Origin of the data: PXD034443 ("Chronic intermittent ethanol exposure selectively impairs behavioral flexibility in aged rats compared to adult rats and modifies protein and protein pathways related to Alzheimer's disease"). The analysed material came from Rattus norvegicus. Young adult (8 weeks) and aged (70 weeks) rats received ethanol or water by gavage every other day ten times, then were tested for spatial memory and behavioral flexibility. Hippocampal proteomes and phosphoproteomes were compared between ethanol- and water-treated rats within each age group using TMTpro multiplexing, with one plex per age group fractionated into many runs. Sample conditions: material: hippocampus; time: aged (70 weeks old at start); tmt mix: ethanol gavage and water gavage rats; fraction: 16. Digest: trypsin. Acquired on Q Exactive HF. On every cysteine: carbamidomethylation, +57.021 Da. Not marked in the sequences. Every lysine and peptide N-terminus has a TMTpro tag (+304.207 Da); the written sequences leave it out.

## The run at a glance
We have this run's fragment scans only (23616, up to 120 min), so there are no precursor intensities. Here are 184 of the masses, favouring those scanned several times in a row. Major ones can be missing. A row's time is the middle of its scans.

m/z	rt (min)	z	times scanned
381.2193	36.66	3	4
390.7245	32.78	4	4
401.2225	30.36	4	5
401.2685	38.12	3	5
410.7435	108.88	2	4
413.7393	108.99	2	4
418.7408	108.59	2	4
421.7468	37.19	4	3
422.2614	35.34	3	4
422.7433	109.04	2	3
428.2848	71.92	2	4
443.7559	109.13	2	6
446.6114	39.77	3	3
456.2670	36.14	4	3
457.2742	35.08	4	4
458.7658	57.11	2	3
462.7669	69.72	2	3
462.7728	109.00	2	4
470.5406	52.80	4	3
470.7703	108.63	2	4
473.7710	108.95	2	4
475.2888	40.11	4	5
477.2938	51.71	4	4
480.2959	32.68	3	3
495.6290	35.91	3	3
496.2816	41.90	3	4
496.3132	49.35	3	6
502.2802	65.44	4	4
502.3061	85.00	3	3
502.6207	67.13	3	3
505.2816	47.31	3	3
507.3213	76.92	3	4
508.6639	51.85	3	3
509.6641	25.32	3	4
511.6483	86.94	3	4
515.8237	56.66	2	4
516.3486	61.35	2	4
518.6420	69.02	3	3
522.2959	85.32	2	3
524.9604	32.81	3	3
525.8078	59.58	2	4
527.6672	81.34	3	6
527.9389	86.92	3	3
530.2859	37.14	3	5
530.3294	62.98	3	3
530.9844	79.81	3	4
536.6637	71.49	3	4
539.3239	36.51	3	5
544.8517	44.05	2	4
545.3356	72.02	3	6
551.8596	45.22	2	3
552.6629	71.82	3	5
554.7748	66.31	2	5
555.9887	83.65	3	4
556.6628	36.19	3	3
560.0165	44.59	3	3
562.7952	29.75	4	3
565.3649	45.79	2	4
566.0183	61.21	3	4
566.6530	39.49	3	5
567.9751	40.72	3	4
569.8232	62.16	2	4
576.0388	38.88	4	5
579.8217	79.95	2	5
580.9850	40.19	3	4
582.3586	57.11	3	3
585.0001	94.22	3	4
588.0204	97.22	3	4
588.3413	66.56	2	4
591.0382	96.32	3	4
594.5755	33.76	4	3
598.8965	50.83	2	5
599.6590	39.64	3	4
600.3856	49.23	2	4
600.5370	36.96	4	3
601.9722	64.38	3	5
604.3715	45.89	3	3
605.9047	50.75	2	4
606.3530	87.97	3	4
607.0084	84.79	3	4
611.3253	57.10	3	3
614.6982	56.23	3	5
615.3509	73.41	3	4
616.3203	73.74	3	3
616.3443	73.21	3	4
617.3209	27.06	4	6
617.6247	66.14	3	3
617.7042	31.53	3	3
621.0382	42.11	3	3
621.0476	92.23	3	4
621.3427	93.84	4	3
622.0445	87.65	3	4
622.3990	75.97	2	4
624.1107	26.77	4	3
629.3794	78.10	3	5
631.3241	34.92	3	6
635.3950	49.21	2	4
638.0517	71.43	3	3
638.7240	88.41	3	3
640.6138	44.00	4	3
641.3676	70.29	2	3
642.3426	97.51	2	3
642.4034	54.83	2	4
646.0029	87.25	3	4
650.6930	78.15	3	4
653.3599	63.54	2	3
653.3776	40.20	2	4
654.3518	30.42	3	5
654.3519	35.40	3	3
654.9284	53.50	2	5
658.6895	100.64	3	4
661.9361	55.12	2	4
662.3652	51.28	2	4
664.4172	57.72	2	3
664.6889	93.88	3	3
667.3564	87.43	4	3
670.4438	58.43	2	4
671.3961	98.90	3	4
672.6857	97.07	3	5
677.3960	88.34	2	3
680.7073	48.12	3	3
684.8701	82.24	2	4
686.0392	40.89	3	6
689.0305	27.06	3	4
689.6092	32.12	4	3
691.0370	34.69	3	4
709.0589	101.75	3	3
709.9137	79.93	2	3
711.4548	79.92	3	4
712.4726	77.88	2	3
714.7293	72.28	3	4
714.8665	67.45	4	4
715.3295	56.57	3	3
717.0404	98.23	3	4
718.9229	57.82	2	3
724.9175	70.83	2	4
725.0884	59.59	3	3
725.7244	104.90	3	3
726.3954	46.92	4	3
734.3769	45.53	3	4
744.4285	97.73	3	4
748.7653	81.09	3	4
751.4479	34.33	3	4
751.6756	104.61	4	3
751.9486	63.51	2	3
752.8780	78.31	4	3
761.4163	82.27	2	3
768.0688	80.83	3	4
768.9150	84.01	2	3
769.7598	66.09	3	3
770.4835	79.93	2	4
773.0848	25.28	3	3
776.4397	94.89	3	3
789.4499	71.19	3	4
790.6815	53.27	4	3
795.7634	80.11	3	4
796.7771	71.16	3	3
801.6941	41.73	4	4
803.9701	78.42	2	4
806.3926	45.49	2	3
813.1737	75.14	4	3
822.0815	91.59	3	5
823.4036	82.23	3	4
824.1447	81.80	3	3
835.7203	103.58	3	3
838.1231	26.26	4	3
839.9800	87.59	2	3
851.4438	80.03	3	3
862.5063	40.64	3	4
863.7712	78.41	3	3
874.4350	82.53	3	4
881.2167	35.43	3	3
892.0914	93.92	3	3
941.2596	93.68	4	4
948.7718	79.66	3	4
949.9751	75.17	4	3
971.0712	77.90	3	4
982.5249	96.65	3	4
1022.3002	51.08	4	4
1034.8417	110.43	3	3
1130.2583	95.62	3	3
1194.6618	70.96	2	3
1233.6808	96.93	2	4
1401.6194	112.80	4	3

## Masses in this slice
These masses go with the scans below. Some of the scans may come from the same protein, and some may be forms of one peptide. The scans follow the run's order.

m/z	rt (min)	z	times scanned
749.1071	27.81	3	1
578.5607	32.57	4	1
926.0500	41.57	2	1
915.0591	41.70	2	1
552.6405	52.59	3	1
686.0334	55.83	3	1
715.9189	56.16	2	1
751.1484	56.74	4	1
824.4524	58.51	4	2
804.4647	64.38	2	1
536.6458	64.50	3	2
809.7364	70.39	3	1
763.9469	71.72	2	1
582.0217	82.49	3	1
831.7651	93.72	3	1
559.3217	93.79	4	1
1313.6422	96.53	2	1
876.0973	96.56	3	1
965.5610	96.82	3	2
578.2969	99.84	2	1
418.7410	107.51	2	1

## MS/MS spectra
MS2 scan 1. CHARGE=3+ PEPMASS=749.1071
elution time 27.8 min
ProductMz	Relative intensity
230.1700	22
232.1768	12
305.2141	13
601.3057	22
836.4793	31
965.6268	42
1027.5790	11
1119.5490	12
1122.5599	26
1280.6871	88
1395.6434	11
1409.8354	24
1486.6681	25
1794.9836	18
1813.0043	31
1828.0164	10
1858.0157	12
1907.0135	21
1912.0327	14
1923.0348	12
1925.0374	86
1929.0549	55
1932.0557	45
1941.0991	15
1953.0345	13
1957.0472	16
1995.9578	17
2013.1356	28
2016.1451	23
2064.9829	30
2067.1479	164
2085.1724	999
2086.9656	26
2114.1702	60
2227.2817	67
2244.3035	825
Assignment: LKDSNSRPSSNK
Match confidence: probable
Source protein: Neurabin-1 (Ppp1r9a, O35867)
Assignments:
tag ion 305.2141
y5 836.4793
b3 965.6268
y9 1280.6871
b7 1409.8354
b11 1794.9836
y11 1828.0164

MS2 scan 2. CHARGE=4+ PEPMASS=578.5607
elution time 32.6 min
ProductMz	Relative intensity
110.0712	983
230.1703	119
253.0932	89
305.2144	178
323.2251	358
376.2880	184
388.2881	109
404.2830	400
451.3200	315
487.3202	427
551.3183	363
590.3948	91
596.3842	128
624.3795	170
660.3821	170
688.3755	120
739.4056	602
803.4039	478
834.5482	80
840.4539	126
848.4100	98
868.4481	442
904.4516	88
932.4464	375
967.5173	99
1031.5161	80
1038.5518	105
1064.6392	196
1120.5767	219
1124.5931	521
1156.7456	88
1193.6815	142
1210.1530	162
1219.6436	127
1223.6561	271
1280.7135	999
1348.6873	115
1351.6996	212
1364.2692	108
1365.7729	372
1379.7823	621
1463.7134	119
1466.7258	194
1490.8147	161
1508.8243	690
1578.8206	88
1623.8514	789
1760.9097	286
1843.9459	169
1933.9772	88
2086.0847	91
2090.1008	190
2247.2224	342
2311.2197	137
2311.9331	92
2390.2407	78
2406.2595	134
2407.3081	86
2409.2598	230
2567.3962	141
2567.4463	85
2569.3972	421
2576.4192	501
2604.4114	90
Assignment: VM[Oxidation]HDEVSETENIRK
Match confidence: confident
Source protein: Ras-specific guanine nucleotide-releasing factor 1 (Rasgrf1, P28818)
Assignments:
imm. H 110.0712
int(HD) 253.0932
tag ion 305.2144
a1 376.2880
b1 404.2830
y1 451.3200
b2-CH4SO 487.3202
b2 551.3183
y2-NH3 590.3948
b3-CH4SO 624.3795
a3 660.3821
b3 688.3755
b4-CH4SO 739.4056
b4 803.4039
y4 834.5482
b5-CH4SO 868.4481
a5 904.4516
b5 932.4464
b6-CH4SO 967.5173
b6 1031.5161
y6 1064.6392
y7 1193.6815
y8 1280.7135
y9 1379.7823
y10-H2O 1490.8147
y10 1508.8243
y11 1623.8514
y12 1760.9097
y13-CH4SO 1843.9459
prec 2311.2197

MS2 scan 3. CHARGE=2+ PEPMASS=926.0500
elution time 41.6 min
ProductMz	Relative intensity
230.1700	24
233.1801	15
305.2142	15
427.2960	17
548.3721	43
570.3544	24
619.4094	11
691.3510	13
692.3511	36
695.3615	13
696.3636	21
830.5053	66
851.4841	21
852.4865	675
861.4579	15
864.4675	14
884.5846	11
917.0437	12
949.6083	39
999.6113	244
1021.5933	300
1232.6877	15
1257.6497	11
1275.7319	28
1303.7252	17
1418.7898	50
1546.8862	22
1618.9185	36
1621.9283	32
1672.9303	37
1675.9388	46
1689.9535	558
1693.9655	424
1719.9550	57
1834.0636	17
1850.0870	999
Assignment: FKDPNAPK and a sodium ion in place of a proton (+21.982 Da), position not fixed by the fragments
Match confidence: possible
Source protein: High mobility group protein B1 (Hmgb1, P63159), if the peptide is right
Assignments:
tag ion 305.2142
y2 548.3721
y3 619.4094
y5 830.5053
b2 884.5846
prec-H2O++ 917.0437
b3 1021.5933
b5 1232.6877
a6 1275.7319
b6 1303.7252

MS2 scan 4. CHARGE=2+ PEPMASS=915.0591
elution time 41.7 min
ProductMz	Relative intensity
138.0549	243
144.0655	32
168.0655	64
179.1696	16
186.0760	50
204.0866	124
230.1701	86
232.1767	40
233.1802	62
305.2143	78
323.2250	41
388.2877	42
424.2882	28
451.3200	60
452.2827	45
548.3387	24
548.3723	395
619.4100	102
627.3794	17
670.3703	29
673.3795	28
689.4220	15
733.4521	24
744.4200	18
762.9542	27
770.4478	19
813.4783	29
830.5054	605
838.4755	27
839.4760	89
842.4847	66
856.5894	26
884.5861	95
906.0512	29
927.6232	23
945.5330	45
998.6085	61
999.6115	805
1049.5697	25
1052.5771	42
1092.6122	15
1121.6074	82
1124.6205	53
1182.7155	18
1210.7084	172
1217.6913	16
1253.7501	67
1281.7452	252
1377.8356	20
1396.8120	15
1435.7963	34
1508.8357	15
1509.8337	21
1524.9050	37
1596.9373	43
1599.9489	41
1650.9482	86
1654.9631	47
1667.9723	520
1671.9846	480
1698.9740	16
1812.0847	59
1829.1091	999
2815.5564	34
Assignment: FKDPNAPK
Match confidence: confident
Source protein: High mobility group protein B1 (Hmgb1, P63159)
Assignments:
tag ion 305.2143
a1 424.2882
y1 451.3200
b1 452.2827
int(KD) 548.3387
y2 548.3723
y3 619.4100
y7++ 689.4220
y4 733.4521
y5-NH3 813.4783
y5 830.5054
a2 856.5894
b2 884.5861
prec-H2O++ 906.0512
y6 945.5330
b3 999.6115
a5 1182.7155
b5 1210.7084
a6 1253.7501
b6 1281.7452
y7 1377.8356
prec 1829.1091

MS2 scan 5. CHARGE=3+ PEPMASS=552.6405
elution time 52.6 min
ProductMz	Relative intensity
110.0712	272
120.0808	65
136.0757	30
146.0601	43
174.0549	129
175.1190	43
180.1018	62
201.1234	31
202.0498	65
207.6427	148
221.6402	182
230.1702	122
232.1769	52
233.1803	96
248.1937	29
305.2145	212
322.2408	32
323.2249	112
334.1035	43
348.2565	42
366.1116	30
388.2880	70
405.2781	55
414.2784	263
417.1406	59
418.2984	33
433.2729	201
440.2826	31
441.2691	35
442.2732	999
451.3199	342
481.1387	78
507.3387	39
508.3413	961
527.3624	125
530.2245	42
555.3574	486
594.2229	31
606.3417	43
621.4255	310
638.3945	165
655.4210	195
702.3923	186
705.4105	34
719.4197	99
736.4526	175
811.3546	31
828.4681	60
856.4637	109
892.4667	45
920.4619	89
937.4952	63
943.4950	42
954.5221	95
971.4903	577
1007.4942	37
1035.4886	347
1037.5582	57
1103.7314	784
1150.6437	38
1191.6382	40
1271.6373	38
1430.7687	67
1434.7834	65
Assignment: HLM[Oxidation]W[Dioxidation]DLGK
Match confidence: probable
Source protein: Succinate dehydrogenase cytochrome b560 subunit, mitochondrial (Sdhc, F7FI92)
Assignments:
imm. H 110.0712
b1++ 221.6402
tag ion 305.2145
int(W[Dioxidation]D) 334.1035
int(M[Oxidation]W[Dioxidation]) 366.1116
a1 414.2784
b1 442.2732
y1 451.3199
int(M[Oxidation]W[Dioxidation]D) 481.1387
y2 508.3413
a2 527.3624
b2 555.3574
int(LM[Oxidation]W[Dioxidation]D) 594.2229
y3 621.4255
b3-CH4SO 638.3945
b3 702.3923
y4-NH3 719.4197
y4 736.4526
b4-CH4SO 856.4637
a4 892.4667
b4 920.4619
y5-NH3 937.4952
y5 954.5221
b5-CH4SO 971.4903
a5 1007.4942
b5 1035.4886
y6-CH4SO 1037.5582
y7-CH4SO 1150.6437

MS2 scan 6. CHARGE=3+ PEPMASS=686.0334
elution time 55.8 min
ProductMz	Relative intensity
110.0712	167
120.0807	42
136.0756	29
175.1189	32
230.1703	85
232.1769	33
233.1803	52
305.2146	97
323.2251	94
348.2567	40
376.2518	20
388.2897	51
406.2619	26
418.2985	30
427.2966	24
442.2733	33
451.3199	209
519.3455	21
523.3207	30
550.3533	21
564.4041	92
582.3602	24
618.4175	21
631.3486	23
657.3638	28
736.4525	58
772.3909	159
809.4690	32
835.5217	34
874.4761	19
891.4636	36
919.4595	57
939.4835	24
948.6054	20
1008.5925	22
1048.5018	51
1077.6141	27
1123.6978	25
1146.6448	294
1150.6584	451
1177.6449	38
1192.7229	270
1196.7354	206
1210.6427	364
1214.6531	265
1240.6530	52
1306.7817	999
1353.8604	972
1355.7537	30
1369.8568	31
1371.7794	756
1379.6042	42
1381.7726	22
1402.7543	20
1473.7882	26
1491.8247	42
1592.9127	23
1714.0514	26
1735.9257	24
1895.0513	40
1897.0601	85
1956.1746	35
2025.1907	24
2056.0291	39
Assignment: HSQDFETDDLLK
Match confidence: probable
Source protein: Ras-specific guanine nucleotide-releasing factor 1 (Rasgrf1, P28818)
Assignments:
imm. H 110.0712
imm. F 120.0807
tag ion 305.2146
b1 442.2733
y1 451.3199
y2 564.4041
b3 657.3638
b4 772.3909
a5 891.4636
b5 919.4595
y6 1008.5925
b6 1048.5018
b9 1379.6042

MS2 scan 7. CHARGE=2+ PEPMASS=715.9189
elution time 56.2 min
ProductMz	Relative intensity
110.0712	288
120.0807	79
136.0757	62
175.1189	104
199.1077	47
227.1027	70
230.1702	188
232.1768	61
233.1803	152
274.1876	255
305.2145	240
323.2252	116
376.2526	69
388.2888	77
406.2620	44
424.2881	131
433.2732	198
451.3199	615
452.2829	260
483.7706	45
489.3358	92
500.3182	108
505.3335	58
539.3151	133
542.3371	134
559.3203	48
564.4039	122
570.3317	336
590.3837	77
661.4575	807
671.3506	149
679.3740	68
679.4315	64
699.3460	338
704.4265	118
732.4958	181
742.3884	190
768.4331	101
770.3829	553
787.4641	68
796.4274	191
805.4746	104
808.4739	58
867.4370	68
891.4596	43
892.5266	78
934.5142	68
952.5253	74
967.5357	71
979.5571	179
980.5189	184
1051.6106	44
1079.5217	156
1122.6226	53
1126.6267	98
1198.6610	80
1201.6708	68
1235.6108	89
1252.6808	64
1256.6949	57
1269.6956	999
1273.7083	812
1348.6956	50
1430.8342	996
Assignment: FSCAPIK
Match confidence: probable
Alternative assignments: FSCAPLK (unlikely)
The I/L forms fit the peaks equally well.
Source protein: Neurabin-1 (Ppp1r9a, O35867)
Assignments, taking the likeliest candidate:
imm. F 120.0807
tag ion 305.2145
a1 424.2881
y1 451.3199
b1 452.2829
b2 539.3151
y2 564.4039
y3 661.4575
a3 671.3506
b3 699.3460
y4 732.4958
a4 742.3884
b4 770.3829
b5 867.4370
y5 892.5266
a6 952.5253
y6 979.5571
b6 980.5189
prec 1430.8342
Looks chimeric with: ALTNTETATEEDIK, charge 3, m/z 715.39; its peaks: b2 489.3358, b3 590.3837, y3 679.4315, b4 704.4265, b5 805.4746, y4 808.4739, b6 934.5142

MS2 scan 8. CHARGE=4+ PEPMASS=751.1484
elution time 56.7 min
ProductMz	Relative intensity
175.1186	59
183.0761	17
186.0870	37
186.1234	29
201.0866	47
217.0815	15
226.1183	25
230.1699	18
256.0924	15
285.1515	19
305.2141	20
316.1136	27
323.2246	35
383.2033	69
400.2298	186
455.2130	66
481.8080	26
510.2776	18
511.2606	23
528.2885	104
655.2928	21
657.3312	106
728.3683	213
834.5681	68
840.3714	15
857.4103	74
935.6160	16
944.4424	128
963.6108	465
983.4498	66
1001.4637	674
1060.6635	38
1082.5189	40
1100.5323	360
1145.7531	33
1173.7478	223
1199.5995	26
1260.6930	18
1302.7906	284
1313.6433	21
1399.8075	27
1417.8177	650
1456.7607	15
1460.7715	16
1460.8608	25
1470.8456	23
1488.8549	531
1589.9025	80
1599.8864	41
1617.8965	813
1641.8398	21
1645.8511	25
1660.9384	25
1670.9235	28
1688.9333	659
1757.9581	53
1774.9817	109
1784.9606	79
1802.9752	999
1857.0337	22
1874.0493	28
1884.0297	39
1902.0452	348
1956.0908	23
Assignment: PKEPLEDAEANVVGSEAEQPQR
Match confidence: probable
Alternative assignments: KPEPLEDAEANVVGSEAEQPQR (unlikely)
Two adjacent residues could be the other way round.
Source protein: Neurabin-1 (Ppp1r9a, O35867)
Assignments, taking the likeliest candidate:
y1 175.1186
int(AE-H2O) 183.0761
int(AN) 186.0870
int(AE) 201.0866
int(SE) 217.0815
int(QP) 226.1183
tag ion 305.2141
int(EDA) 316.1136
y3-NH3 383.2033
y3 400.2298
int(PLED) 455.2130
y4-H2O 510.2776
y4-NH3 511.2606
y4 528.2885
int(PLEDAE) 655.2928
y5 657.3312
y6 728.3683
b2 834.5681
y7 857.4103
a3 935.6160
y8 944.4424
b3 963.6108
y9-H2O 983.4498
y9 1001.4637
b4 1060.6635
y10-H2O 1082.5189
y10 1100.5323
a5 1145.7531
b5 1173.7478
y11 1199.5995
b6 1302.7906
y12 1313.6433
b7-H2O 1399.8075
b7 1417.8177
a8 1460.8608
b8-H2O 1470.8456
b8 1488.8549
a9 1589.9025
b9-H2O 1599.8864
b9 1617.8965
a10 1660.9384
b10-H2O 1670.9235
b10 1688.9333
a11 1774.9817
b11-H2O 1784.9606
b11 1802.9752
a12 1874.0493
b12-H2O 1884.0297
b12 1902.0452

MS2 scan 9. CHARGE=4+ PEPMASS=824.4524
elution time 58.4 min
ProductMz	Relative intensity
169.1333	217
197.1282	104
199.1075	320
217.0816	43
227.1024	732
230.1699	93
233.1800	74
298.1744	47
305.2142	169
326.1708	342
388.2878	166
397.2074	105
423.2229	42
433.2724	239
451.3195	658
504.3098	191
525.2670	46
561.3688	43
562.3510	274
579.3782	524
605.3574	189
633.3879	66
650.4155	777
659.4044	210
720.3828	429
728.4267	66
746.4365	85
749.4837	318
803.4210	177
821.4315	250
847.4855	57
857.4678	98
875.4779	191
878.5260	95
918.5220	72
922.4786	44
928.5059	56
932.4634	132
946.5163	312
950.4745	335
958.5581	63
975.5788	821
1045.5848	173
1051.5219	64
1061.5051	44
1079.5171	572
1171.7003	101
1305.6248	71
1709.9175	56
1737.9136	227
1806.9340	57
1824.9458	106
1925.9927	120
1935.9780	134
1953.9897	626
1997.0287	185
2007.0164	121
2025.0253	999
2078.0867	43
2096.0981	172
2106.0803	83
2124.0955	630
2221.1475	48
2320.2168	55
Assignment: QATDTEEPEKSEAVPVPEVAQK
Match confidence: confident
Source protein: Neurabin-1 (Ppp1r9a, O35867)
Assignments:
int(VP-CO) 169.1333
int(VP) 197.1282
int(EP-CO) 199.1075
int(TD) 217.0816
int(EP) 227.1024
tag ion 305.2142
int(VPE) 326.1708
int(EAVP) 397.2074
int(PVPE) 423.2229
b1 433.2724
y1 451.3195
b2 504.3098
int(PEVAQ) 525.2670
y2-H2O 561.3688
y2-NH3 562.3510
y2 579.3782
b3 605.3574
y3-NH3 633.3879
y3 650.4155
int(PEK) 659.4044
b4 720.3828
int(PEKS) 746.4365
y4 749.4837
b5-H2O 803.4210
b5 821.4315
int(PEKSE) 875.4779
y5 878.5260
a6 922.4786
b6-H2O 932.4634
int(PEKSEA) 946.5163
b6 950.4745
y6-NH3 958.5581
y6 975.5788
a7 1051.5219
b7-H2O 1061.5051
b7 1079.5171
y8 1171.7003
a10 1709.9175
b10 1737.9136
b11-H2O 1806.9340
b11 1824.9458
a12 1925.9927
b12-H2O 1935.9780
b12 1953.9897
a13 1997.0287
b13-H2O 2007.0164
b13 2025.0253
a14 2096.0981
b14-H2O 2106.0803
b14 2124.0955
b15 2221.1475
b16 2320.2168

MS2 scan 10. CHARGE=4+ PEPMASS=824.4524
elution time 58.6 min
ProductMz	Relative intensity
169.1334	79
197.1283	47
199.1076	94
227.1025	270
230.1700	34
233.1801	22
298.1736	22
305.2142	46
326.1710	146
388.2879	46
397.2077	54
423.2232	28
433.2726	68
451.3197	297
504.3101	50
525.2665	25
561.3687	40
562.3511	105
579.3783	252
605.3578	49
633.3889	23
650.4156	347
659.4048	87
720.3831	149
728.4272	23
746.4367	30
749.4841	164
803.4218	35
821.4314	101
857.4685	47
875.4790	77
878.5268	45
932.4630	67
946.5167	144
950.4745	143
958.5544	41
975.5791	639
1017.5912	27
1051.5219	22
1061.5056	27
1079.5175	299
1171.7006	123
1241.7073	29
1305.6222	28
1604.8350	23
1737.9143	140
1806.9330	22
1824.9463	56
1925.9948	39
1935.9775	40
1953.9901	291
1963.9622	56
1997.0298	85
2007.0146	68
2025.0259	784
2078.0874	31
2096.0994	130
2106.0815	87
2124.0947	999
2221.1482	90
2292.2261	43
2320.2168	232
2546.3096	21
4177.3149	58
Same precursor as scan 9 and at about the same time. Shared peaks include scan 9's b16, y1, y2, y3, y4, y5, y6 and y8.
Assignment: QATDTEEPEKSEAVPVPEVAQK
Match confidence: confident
Source protein: Neurabin-1 (Ppp1r9a, O35867)
Assignments:
int(VP-CO) 169.1334
int(VP) 197.1283
int(EP-CO) 199.1076
int(EP) 227.1025
tag ion 305.2142
int(VPE) 326.1710
int(EAVP) 397.2077
int(PVPE) 423.2232
b1 433.2726
y1 451.3197
b2 504.3101
int(PEVAQ) 525.2665
y2-H2O 561.3687
y2-NH3 562.3511
y2 579.3783
b3 605.3578
y3-NH3 633.3889
y3 650.4156
int(PEK) 659.4048
b4 720.3831
int(PEKS) 746.4367
y4 749.4841
b5-H2O 803.4218
b5 821.4314
int(PEKSE) 875.4790
y5 878.5268
b6-H2O 932.4630
int(PEKSEA) 946.5167
b6 950.4745
y6-NH3 958.5544
y6 975.5791
a7 1051.5219
b7-H2O 1061.5056
b7 1079.5175
y8 1171.7006
b9 1305.6222
b10 1737.9143
b11-H2O 1806.9330
b11 1824.9463
a12 1925.9948
b12-H2O 1935.9775
b12 1953.9901
a13 1997.0298
b13-H2O 2007.0146
b13 2025.0259
a14 2096.0994
b14-H2O 2106.0815
b14 2124.0947
b15 2221.1482
a16 2292.2261
b16 2320.2168
b18 2546.3096

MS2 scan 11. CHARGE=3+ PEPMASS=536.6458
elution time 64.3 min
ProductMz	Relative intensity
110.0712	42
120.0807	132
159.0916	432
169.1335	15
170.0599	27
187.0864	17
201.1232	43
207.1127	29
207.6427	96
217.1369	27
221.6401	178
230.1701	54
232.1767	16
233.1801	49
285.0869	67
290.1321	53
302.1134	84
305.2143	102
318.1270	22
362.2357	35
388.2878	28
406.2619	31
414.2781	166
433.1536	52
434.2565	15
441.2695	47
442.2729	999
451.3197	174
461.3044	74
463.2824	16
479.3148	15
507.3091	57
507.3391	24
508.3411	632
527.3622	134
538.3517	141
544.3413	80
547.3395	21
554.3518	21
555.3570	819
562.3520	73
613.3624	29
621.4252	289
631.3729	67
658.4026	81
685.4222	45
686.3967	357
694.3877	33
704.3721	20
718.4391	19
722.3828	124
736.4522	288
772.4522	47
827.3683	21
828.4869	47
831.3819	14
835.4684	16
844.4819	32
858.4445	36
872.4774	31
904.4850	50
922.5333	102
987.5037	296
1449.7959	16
Relative to scan 5, this peptide measures about 47.98 Da lighter. The peaks in common include that scan's b1, b1++, b2, y1, y2, y3 and y4. Moved by the same mass: that scan's b4 to 872.4774, b5 to 987.5037.
Assignment: HLMWDLGK
Match confidence: confident
Source protein: Succinate dehydrogenase cytochrome b560 subunit, mitochondrial (Sdhc, F7FI92)
Assignments:
imm. H 110.0712
imm. W 159.0916
b1++ 221.6401
int(MW-CO) 290.1321
int(WD) 302.1134
tag ion 305.2143
int(MW) 318.1270
a1 414.2781
int(MWD) 433.1536
b1 442.2729
y1 451.3197
y2 508.3411
a2 527.3622
b2 555.3570
y3 621.4252
a3 658.4026
b3 686.3967
y4-H2O 718.4391
y4 736.4522
a4 844.4819
b4 872.4774
y5 922.5333
b5 987.5037

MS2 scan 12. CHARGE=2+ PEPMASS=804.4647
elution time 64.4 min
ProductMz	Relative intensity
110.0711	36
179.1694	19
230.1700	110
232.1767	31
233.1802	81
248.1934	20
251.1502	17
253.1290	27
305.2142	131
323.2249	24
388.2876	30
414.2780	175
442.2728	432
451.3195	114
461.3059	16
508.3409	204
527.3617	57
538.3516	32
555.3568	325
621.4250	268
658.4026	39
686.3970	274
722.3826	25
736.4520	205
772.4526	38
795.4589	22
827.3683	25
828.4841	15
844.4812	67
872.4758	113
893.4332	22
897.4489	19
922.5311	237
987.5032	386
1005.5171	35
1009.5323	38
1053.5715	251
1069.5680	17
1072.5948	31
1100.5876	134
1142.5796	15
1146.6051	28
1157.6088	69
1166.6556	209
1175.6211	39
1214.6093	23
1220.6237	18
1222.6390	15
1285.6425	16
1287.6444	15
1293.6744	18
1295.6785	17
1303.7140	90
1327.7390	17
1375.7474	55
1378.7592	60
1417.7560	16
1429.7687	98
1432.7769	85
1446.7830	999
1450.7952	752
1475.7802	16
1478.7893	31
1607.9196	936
The same neutral mass as scan 11, in a different charge state and at about the same time. Recurring here: scan 11's b3, b4, b5, y1, y2, y3, y4 and y5.
Assignment: HLMWDLGK
Match confidence: confident
Source protein: Succinate dehydrogenase cytochrome b560 subunit, mitochondrial (Sdhc, F7FI92)
Assignments:
imm. H 110.0711
tag ion 305.2142
a1 414.2780
b1 442.2728
y1 451.3195
y2 508.3409
a2 527.3617
b2 555.3568
y3 621.4250
a3 658.4026
b3 686.3970
y4 736.4520
prec-H2O++ 795.4589
a4 844.4812
b4 872.4758
y5 922.5311
b5 987.5032
y6 1053.5715
a6 1072.5948
b6 1100.5876
b7 1157.6088
y7 1166.6556
prec 1607.9196

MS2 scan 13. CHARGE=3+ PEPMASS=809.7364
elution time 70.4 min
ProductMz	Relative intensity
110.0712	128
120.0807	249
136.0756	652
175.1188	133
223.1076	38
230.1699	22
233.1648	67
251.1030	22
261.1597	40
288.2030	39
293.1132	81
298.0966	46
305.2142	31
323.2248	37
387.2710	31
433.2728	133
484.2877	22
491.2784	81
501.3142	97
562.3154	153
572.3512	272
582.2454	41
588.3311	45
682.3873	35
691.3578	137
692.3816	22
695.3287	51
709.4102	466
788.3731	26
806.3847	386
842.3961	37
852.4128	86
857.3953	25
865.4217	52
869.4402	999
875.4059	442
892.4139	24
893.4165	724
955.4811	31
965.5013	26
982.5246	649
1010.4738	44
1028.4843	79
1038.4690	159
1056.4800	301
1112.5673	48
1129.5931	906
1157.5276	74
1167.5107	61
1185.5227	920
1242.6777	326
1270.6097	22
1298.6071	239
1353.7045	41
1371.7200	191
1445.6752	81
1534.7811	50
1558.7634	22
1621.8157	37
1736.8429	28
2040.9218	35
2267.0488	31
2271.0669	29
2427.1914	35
Assignment: QEEDSYEIFICHANVIR
Match confidence: confident
Source protein: Serine/threonine-protein phosphatase PGAM5, mitochondrial (Pgam5, Q562B5)
Assignments:
imm. H 110.0712
imm. F 120.0807
imm. Y 136.0756
y1 175.1188
int(SY-CO) 223.1076
int(IF-CO) 233.1648
int(SY) 251.1030
int(IF) 261.1597
y2 288.2030
int(YE) 293.1132
int(CH) 298.0966
tag ion 305.2142
y3 387.2710
b1 433.2728
y4-NH3 484.2877
y4 501.3142
b2 562.3154
y5 572.3512
b3 691.3578
y6-NH3 692.3816
y6 709.4102
b4-H2O 788.3731
b4 806.3847
y7-NH3 852.4128
a5 865.4217
y7 869.4402
b5-H2O 875.4059
b5 893.4165
y8-NH3 965.5013
y8 982.5246
a6 1028.4843
b6-H2O 1038.4690
b6 1056.4800
y9-NH3 1112.5673
y9 1129.5931
a7 1157.5276
b7-H2O 1167.5107
b7 1185.5227
y10 1242.6777
a8 1270.6097
b8 1298.6071
y11-H2O 1353.7045
y11 1371.7200
b9 1445.6752
y12 1534.7811
b10 1558.7634
y13 1621.8157
y14 1736.8429
b14 2040.9218
prec 2427.1914

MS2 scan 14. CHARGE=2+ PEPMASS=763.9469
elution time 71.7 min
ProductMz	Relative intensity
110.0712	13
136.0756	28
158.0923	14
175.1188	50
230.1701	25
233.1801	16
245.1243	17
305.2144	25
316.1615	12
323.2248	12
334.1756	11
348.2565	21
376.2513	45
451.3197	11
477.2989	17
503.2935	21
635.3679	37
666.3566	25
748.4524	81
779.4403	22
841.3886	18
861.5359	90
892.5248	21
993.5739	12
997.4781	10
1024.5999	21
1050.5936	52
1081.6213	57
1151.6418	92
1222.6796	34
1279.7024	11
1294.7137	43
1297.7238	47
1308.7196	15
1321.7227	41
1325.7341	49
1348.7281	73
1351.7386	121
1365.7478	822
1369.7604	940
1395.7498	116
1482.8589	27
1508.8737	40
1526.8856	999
Assignment: ATGTLLYGLASR
Match confidence: confident
Source protein: Glutamine--tRNA ligase (Qars1, Q66H61)
Assignments:
imm. Y 136.0756
y1-NH3 158.0923
y1 175.1188
y2-NH3 245.1243
tag ion 305.2144
y3-NH3 316.1615
a1 348.2565
b1 376.2513
b2 477.2989
y5 503.2935
b4 635.3679
y6 666.3566
b5 748.4524
y7 779.4403
b6 861.5359
y8 892.5248
y9 993.5739
b7 1024.5999
y10 1050.5936
b8 1081.6213
y11 1151.6418
prec 1526.8856

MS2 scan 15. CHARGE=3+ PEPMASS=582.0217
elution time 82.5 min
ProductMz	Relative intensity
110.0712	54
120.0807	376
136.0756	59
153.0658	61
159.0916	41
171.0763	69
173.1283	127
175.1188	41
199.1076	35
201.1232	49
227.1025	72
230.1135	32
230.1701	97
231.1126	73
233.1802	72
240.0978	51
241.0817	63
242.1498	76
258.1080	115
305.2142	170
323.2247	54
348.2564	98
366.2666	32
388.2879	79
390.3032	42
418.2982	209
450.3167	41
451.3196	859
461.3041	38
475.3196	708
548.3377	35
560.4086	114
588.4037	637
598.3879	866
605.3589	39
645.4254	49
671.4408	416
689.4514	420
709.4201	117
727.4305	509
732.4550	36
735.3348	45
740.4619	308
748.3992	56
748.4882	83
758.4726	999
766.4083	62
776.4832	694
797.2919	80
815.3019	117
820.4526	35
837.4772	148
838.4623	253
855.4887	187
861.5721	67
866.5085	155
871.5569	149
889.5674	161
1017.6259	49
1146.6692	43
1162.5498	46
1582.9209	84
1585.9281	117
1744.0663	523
Assignment: LGITSLQEFK
Match confidence: confident
Source protein: Tumor protein D52 (Tpd52, A0ABK0LBP7)
Assignments:
imm. F 120.0807
int(SL-CO) 173.1283
int(SL) 201.1232
int(QE-CO) 230.1135
int(QE-H2O) 240.0978
int(LQ) 242.1498
int(QE) 258.1080
tag ion 305.2142
a1 390.3032
b1 418.2982
y1 451.3196
b2 475.3196
a3 560.4086
b3 588.4037
y2 598.3879
b4-H2O 671.4408
b4 689.4514
y3-H2O 709.4201
y3 727.4305
a5 748.4882
b5-H2O 758.4726
b5 776.4832
y4-H2O 837.4772
y4-NH3 838.4623
y4 855.4887
a6 861.5721
b6-H2O 871.5569
b6 889.5674
b7 1017.6259
b8 1146.6692

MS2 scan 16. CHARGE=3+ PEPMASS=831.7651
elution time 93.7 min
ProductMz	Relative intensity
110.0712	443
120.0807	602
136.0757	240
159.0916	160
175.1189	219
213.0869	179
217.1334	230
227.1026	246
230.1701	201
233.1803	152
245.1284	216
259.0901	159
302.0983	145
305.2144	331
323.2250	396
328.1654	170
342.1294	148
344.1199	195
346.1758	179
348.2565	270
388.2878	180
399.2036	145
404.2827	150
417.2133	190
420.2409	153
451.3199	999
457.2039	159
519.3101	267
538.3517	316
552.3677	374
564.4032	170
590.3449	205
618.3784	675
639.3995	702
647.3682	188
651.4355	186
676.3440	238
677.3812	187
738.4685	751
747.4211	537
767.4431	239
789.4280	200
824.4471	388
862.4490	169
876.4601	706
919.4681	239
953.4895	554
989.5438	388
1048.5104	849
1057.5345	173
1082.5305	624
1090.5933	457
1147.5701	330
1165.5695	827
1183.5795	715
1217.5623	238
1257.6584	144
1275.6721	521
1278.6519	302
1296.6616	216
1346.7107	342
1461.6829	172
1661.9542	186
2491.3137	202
Assignment: DVVEN[Deamidated]GEVAGQTLSLMEQLR
Match confidence: confident
Source protein: Glutamine--tRNA ligase (Qars1, Q66H61)
Assignments:
y1 175.1189
int(EN[Deamidated]G) 302.0983
tag ion 305.2144
b1 420.2409
b2 519.3101
b3 618.3784
y5 676.3440
b4 747.4211
y6 789.4280
b5 862.4490
y7 876.4601
b6 919.4681
y8 989.5438
b7 1048.5104
y9 1090.5933
b8 1147.5701
y11-H2O 1257.6584
y11 1275.6721
y12 1346.7107

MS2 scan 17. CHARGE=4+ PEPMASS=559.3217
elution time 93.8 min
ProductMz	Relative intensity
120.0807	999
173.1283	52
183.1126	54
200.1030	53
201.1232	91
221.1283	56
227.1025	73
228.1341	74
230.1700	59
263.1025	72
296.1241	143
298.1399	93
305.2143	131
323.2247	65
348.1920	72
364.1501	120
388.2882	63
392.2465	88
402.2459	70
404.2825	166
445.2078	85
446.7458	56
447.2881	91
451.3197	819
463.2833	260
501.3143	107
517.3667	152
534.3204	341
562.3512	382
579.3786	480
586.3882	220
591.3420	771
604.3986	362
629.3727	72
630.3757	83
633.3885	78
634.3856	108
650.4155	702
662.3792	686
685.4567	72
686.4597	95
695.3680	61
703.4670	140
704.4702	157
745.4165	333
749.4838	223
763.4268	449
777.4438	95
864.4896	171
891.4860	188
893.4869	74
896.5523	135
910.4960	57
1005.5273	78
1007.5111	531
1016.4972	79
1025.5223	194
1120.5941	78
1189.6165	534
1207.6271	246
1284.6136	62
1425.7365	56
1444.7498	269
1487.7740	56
Assignment: SAAGATFDLSLFVAQK
Match confidence: confident
Source protein: Mitochondrial import receptor subunit TOM22 homolog (Tomm22, Q75Q41)
Assignments:
imm. F 120.0807
int(LS-CO) 173.1283
int(LS-H2O) 183.1126
int(AQ) 200.1030
int(LS) 201.1232
int(FD) 263.1025
tag ion 305.2143
int(SLF) 348.1920
int(TFD) 364.1501
b1 392.2465
y1 451.3197
b2 463.2833
b3 534.3204
y2-NH3 562.3512
y2 579.3786
b4 591.3420
y3-NH3 633.3885
a5 634.3856
y3 650.4155
b5 662.3792
b6-H2O 745.4165
y4 749.4838
b6 763.4268
y5 896.5523
b7 910.4960
b8-H2O 1007.5111
b8 1025.5223
b9-H2O 1120.5941
b10-H2O 1207.6271

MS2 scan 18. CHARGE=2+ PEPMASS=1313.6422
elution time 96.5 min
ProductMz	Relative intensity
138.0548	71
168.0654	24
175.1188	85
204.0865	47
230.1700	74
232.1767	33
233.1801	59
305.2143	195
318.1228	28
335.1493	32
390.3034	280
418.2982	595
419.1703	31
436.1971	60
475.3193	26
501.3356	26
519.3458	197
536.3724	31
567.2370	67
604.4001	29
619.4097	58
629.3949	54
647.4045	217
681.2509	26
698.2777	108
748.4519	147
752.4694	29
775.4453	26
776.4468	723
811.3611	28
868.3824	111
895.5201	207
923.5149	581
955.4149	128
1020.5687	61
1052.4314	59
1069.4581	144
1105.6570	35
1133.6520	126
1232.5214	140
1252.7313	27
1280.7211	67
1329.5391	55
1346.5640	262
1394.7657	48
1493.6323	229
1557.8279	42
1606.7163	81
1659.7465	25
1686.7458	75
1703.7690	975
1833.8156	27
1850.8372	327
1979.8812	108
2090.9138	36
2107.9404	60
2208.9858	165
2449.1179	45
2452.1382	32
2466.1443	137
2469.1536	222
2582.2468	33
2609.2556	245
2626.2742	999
Assignment: ITQEFPLFNYNSGIMMTCR
Match confidence: confident
Source protein: Ras-specific guanine nucleotide-releasing factor 1 (Rasgrf1, P28818)
Assignments:
y1 175.1188
tag ion 305.2143
y2-NH3 318.1228
y2 335.1493
a1 390.3034
b1 418.2982
y3-NH3 419.1703
y3 436.1971
b2-H2O 501.3356
b2 519.3458
y4 567.2370
a3 619.4097
b3-H2O 629.3949
b3 647.4045
y5-NH3 681.2509
y5 698.2777
a4 748.4519
b4 776.4468
y6 811.3611
y7 868.3824
a5 895.5201
b5 923.5149
y8 955.4149
b6 1020.5687
y9-NH3 1052.4314
y9 1069.4581
a7 1105.6570
b7 1133.6520
y10 1232.5214
a8 1252.7313
b8 1280.7211
y11-NH3 1329.5391
y11 1346.5640
b9 1394.7657
y12 1493.6323
b10 1557.8279
y13 1606.7163
y14-NH3 1686.7458
y14 1703.7690
y15-NH3 1833.8156
y15 1850.8372
y16 1979.8812
y17-NH3 2090.9138
y17 2107.9404
y18 2208.9858
prec 2626.2742

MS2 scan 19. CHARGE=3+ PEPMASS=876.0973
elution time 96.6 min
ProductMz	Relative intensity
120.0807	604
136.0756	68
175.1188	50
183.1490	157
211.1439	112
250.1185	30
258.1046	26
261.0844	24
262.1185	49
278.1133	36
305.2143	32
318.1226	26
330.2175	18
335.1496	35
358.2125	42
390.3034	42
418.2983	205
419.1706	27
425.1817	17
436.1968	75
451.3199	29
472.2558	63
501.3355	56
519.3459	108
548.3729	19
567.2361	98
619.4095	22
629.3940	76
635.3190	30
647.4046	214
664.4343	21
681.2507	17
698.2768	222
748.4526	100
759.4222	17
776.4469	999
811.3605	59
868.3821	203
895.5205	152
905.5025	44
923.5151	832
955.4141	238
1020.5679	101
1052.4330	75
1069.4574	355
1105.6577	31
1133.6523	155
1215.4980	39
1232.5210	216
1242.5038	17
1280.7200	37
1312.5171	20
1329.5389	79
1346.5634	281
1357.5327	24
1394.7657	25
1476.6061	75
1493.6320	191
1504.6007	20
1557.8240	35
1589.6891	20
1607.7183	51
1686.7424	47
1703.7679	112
The same neutral mass as scan 18, in a different charge state and at about the same time. Shared peaks include scan 18's y6, y7, y8, y9, y10, y11, y12 and y14.
Assignment: ITQEFPLFNYNSGIMMTCR
Match confidence: confident
Source protein: Ras-specific guanine nucleotide-releasing factor 1 (Rasgrf1, P28818)
Assignments:
imm. F 120.0807
imm. Y 136.0756
y1 175.1188
int(PL-CO) 183.1490
int(PL) 211.1439
int(NY-CO) 250.1185
int(FN) 262.1185
int(NY) 278.1133
tag ion 305.2143
y2-NH3 318.1226
y2 335.1496
int(FPL) 358.2125
a1 390.3034
b1 418.2983
y3-NH3 419.1706
int(FNY) 425.1817
y3 436.1968
int(PLFN) 472.2558
b2-H2O 501.3355
b2 519.3459
y4 567.2361
a3 619.4095
b3-H2O 629.3940
int(PLFNY) 635.3190
b3 647.4046
y5-NH3 681.2507
y5 698.2768
a4 748.4526
b4-NH3 759.4222
b4 776.4469
y6 811.3605
y7 868.3821
a5 895.5205
b5-H2O 905.5025
b5 923.5151
y8 955.4141
b6 1020.5679
y9-NH3 1052.4330
y9 1069.4574
a7 1105.6577
b7 1133.6523
y10-NH3 1215.4980
y10 1232.5210
b8 1280.7200
y11-NH3 1329.5389
y11 1346.5634
b9 1394.7657
y12-NH3 1476.6061
y12 1493.6320
b10 1557.8240
y13-NH3 1589.6891
y14-NH3 1686.7424
y14 1703.7679

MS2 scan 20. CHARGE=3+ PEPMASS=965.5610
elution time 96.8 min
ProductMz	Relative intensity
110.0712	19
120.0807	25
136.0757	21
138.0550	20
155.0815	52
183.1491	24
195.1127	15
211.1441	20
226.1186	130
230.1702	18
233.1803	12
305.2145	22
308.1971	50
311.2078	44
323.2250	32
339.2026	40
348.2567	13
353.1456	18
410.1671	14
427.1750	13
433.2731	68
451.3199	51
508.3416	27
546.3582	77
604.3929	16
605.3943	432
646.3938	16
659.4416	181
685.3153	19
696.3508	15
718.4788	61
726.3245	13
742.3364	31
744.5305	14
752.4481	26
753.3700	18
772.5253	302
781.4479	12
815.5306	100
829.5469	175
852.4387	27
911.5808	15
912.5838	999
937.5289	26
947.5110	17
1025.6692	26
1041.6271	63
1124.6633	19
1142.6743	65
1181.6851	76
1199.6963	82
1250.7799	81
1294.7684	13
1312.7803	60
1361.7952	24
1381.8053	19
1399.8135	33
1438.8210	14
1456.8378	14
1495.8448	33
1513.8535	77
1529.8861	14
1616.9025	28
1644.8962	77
Assignment: QILLGPN[Deamidated]TGLSGGMPGALPPLPGK
Match confidence: confident
Source protein: Mitochondrial import receptor subunit TOM22 homolog (Tomm22, Q75Q41)
Assignments:
int(GP) 155.0815
int(LP-CO) 183.1491
int(PP) 195.1127
int(LP) 211.1441
int(PGA) 226.1186
tag ion 305.2145
int(LPP) 308.1971
int(PGAL) 339.2026
b1 433.2731
y1 451.3199
y2 508.3416
b2 546.3582
y3 605.3943
b3 659.4416
y4 718.4788
a4 744.5305
b4 772.5253
y5 815.5306
b5 829.5469
y6 912.5838
y7 1025.6692
b7 1041.6271
b8-H2O 1124.6633
b8 1142.6743
b9-H2O 1181.6851
b9 1199.6963
y10 1250.7799
b10-H2O 1294.7684
b10 1312.7803
b11 1399.8135
b12 1456.8378
b13 1513.8535
a14 1616.9025
b14 1644.8962

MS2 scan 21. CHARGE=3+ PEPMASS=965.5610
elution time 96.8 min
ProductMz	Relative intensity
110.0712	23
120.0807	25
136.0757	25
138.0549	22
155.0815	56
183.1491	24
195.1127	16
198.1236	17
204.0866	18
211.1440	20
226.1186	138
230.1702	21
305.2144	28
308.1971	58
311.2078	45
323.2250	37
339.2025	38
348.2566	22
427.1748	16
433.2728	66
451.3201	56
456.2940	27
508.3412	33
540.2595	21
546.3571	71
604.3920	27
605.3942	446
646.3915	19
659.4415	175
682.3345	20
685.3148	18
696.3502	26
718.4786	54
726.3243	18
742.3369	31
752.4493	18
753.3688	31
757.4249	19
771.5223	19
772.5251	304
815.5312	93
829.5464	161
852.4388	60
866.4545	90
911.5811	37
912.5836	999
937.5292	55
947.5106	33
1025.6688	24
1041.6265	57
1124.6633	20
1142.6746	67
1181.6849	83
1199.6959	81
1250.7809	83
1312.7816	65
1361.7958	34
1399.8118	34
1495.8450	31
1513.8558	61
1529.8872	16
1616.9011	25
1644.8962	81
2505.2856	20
Same precursor as scan 20 and at about the same time. Shared peaks include that scan's y1, y2, y3, y4, y5, y6, y7 and y10.
Assignment: QILLGPN[Deamidated]TGLSGGMPGALPPLPGK
Match confidence: confident
Source protein: Mitochondrial import receptor subunit TOM22 homolog (Tomm22, Q75Q41)
Assignments:
int(GP) 155.0815
int(LP-CO) 183.1491
int(PP) 195.1127
int(LP) 211.1440
int(PGA) 226.1186
tag ion 305.2144
int(LPP) 308.1971
int(PGAL) 339.2025
b1 433.2728
y1 451.3201
y2 508.3412
b2 546.3571
y3 605.3942
b3 659.4415
y4 718.4786
b4 772.5251
y5 815.5312
b5 829.5464
y6 912.5836
y7 1025.6688
b7 1041.6265
b8-H2O 1124.6633
b8 1142.6746
b9-H2O 1181.6849
b9 1199.6959
y10 1250.7809
b10 1312.7816
b11 1399.8118
b13 1513.8558
a14 1616.9011
b14 1644.8962

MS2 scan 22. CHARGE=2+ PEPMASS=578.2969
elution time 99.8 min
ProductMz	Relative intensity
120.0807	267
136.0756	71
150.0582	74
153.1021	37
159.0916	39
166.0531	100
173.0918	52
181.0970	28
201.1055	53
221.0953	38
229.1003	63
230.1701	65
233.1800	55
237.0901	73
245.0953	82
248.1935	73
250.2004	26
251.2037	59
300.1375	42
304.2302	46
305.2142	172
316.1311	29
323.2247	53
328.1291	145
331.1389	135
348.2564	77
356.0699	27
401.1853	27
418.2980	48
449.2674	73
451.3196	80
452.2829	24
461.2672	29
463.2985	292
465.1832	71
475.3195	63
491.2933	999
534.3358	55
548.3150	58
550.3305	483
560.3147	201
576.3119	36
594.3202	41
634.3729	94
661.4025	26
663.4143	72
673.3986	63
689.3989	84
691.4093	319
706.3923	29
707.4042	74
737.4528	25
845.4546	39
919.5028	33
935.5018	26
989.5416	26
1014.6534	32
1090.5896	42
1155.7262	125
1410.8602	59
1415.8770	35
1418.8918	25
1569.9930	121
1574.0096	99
Assignment: WSLPM[Oxidation]AM
Match confidence: possible
Alternative assignments: WSLPMAM[Oxidation] (unlikely)
These differ only in where the modification sits.
Source protein: Succinate dehydrogenase cytochrome b560 subunit, mitochondrial (Sdhc, F7FI92)
Assignments, taking the likeliest candidate:
y1 150.0582
imm. W 159.0916
y2 221.0953
int(PM[Oxidation]) 245.0953
tag ion 305.2142
int(PM[Oxidation]A) 316.1311
y4-CH4SO 401.1853
a1 463.2985
y4 465.1832
b1 491.2933
a2 550.3305
b2-H2O 560.3147
a3 663.4143
b3-H2O 673.3986
b3 691.4093
b5 935.5018

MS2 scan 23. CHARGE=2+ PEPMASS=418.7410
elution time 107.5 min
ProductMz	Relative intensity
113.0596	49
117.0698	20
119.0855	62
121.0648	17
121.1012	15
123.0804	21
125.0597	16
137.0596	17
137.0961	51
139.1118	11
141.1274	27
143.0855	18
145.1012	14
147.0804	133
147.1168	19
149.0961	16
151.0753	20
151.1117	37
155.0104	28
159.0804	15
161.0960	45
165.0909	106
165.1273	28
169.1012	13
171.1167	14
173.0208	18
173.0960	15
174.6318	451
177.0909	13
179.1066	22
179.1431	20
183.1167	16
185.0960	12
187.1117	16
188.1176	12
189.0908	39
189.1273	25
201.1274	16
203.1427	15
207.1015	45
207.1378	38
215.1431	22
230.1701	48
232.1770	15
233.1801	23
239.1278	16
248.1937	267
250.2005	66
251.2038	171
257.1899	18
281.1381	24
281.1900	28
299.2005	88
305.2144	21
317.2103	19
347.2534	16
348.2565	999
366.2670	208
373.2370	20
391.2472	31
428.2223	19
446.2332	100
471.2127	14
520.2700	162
Assignment: no peptide assigned

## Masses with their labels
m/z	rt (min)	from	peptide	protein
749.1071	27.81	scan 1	LKDSNSRPSSNK	Ppp1r9a
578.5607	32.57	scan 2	VM[Oxidation]HDEVSETENIRK	Rasgrf1
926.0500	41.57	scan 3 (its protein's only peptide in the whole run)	FKDPNAPK plus a sodium ion in place of a proton (+21.982 Da), site not determined (only a guess)	Hmgb1, if the peptide is right (rests on one peptide)
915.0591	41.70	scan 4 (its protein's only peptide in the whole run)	FKDPNAPK	Hmgb1 (rests on one peptide)
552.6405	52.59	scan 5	HLM[Oxidation]W[Dioxidation]DLGK	Sdhc
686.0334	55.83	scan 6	HSQDFETDDLLK	Rasgrf1
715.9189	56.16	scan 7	FSCAPIK	Ppp1r9a
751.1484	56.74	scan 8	PKEPLEDAEANVVGSEAEQPQR	Ppp1r9a
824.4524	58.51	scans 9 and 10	QATDTEEPEKSEAVPVPEVAQK	Ppp1r9a
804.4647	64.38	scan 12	HLMWDLGK	Sdhc
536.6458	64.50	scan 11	HLMWDLGK	Sdhc
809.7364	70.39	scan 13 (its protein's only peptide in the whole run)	QEEDSYEIFICHANVIR	Pgam5 (rests on one peptide)
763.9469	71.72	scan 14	ATGTLLYGLASR	Qars1
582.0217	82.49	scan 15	LGITSLQEFK	Tpd52
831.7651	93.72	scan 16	DVVEN[Deamidated]GEVAGQTLSLMEQLR	Qars1
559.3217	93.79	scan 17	SAAGATFDLSLFVAQK	Tomm22
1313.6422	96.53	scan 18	ITQEFPLFNYNSGIMMTCR	Rasgrf1
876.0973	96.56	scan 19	ITQEFPLFNYNSGIMMTCR	Rasgrf1
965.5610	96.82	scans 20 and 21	QILLGPN[Deamidated]TGLSGGMPGALPPLPGK	Tomm22
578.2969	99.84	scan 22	WSLPM[Oxidation]AM (site uncertain)	Sdhc
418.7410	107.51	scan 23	not assigned	-

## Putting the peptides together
- Scans 1, 7, 8, 9 and 10: 4 peptides of Neurabin-1 (Ppp1r9a, O35867). These scans cover residues 252-285, 340-361 and 460-466 of its 1095 residues.
- Scans 2, 6, 18 and 19: 3 peptides of Ras-specific guanine nucleotide-releasing factor 1 (Rasgrf1, P28818). These scans cover residues 422-435, 843-861 and 936-947 of its 1244 residues.
- Scans 5, 11, 12 and 22: 2 peptides of Succinate dehydrogenase cytochrome b560 subunit, mitochondrial (Sdhc, F7FI92). These scans cover residues 61-67 and 134-141 of its 169 residues.
- Scans 14 and 16: 2 peptides of Glutamine--tRNA ligase (Qars1, Q66H61). These scans cover residues 51-62 and 206-225 of its 775 residues.
- Scans 17, 20 and 21: 2 peptides of Mitochondrial import receptor subunit TOM22 homolog (Tomm22, Q75Q41). These scans cover residues 61-76 and 118-141 of its 142 residues.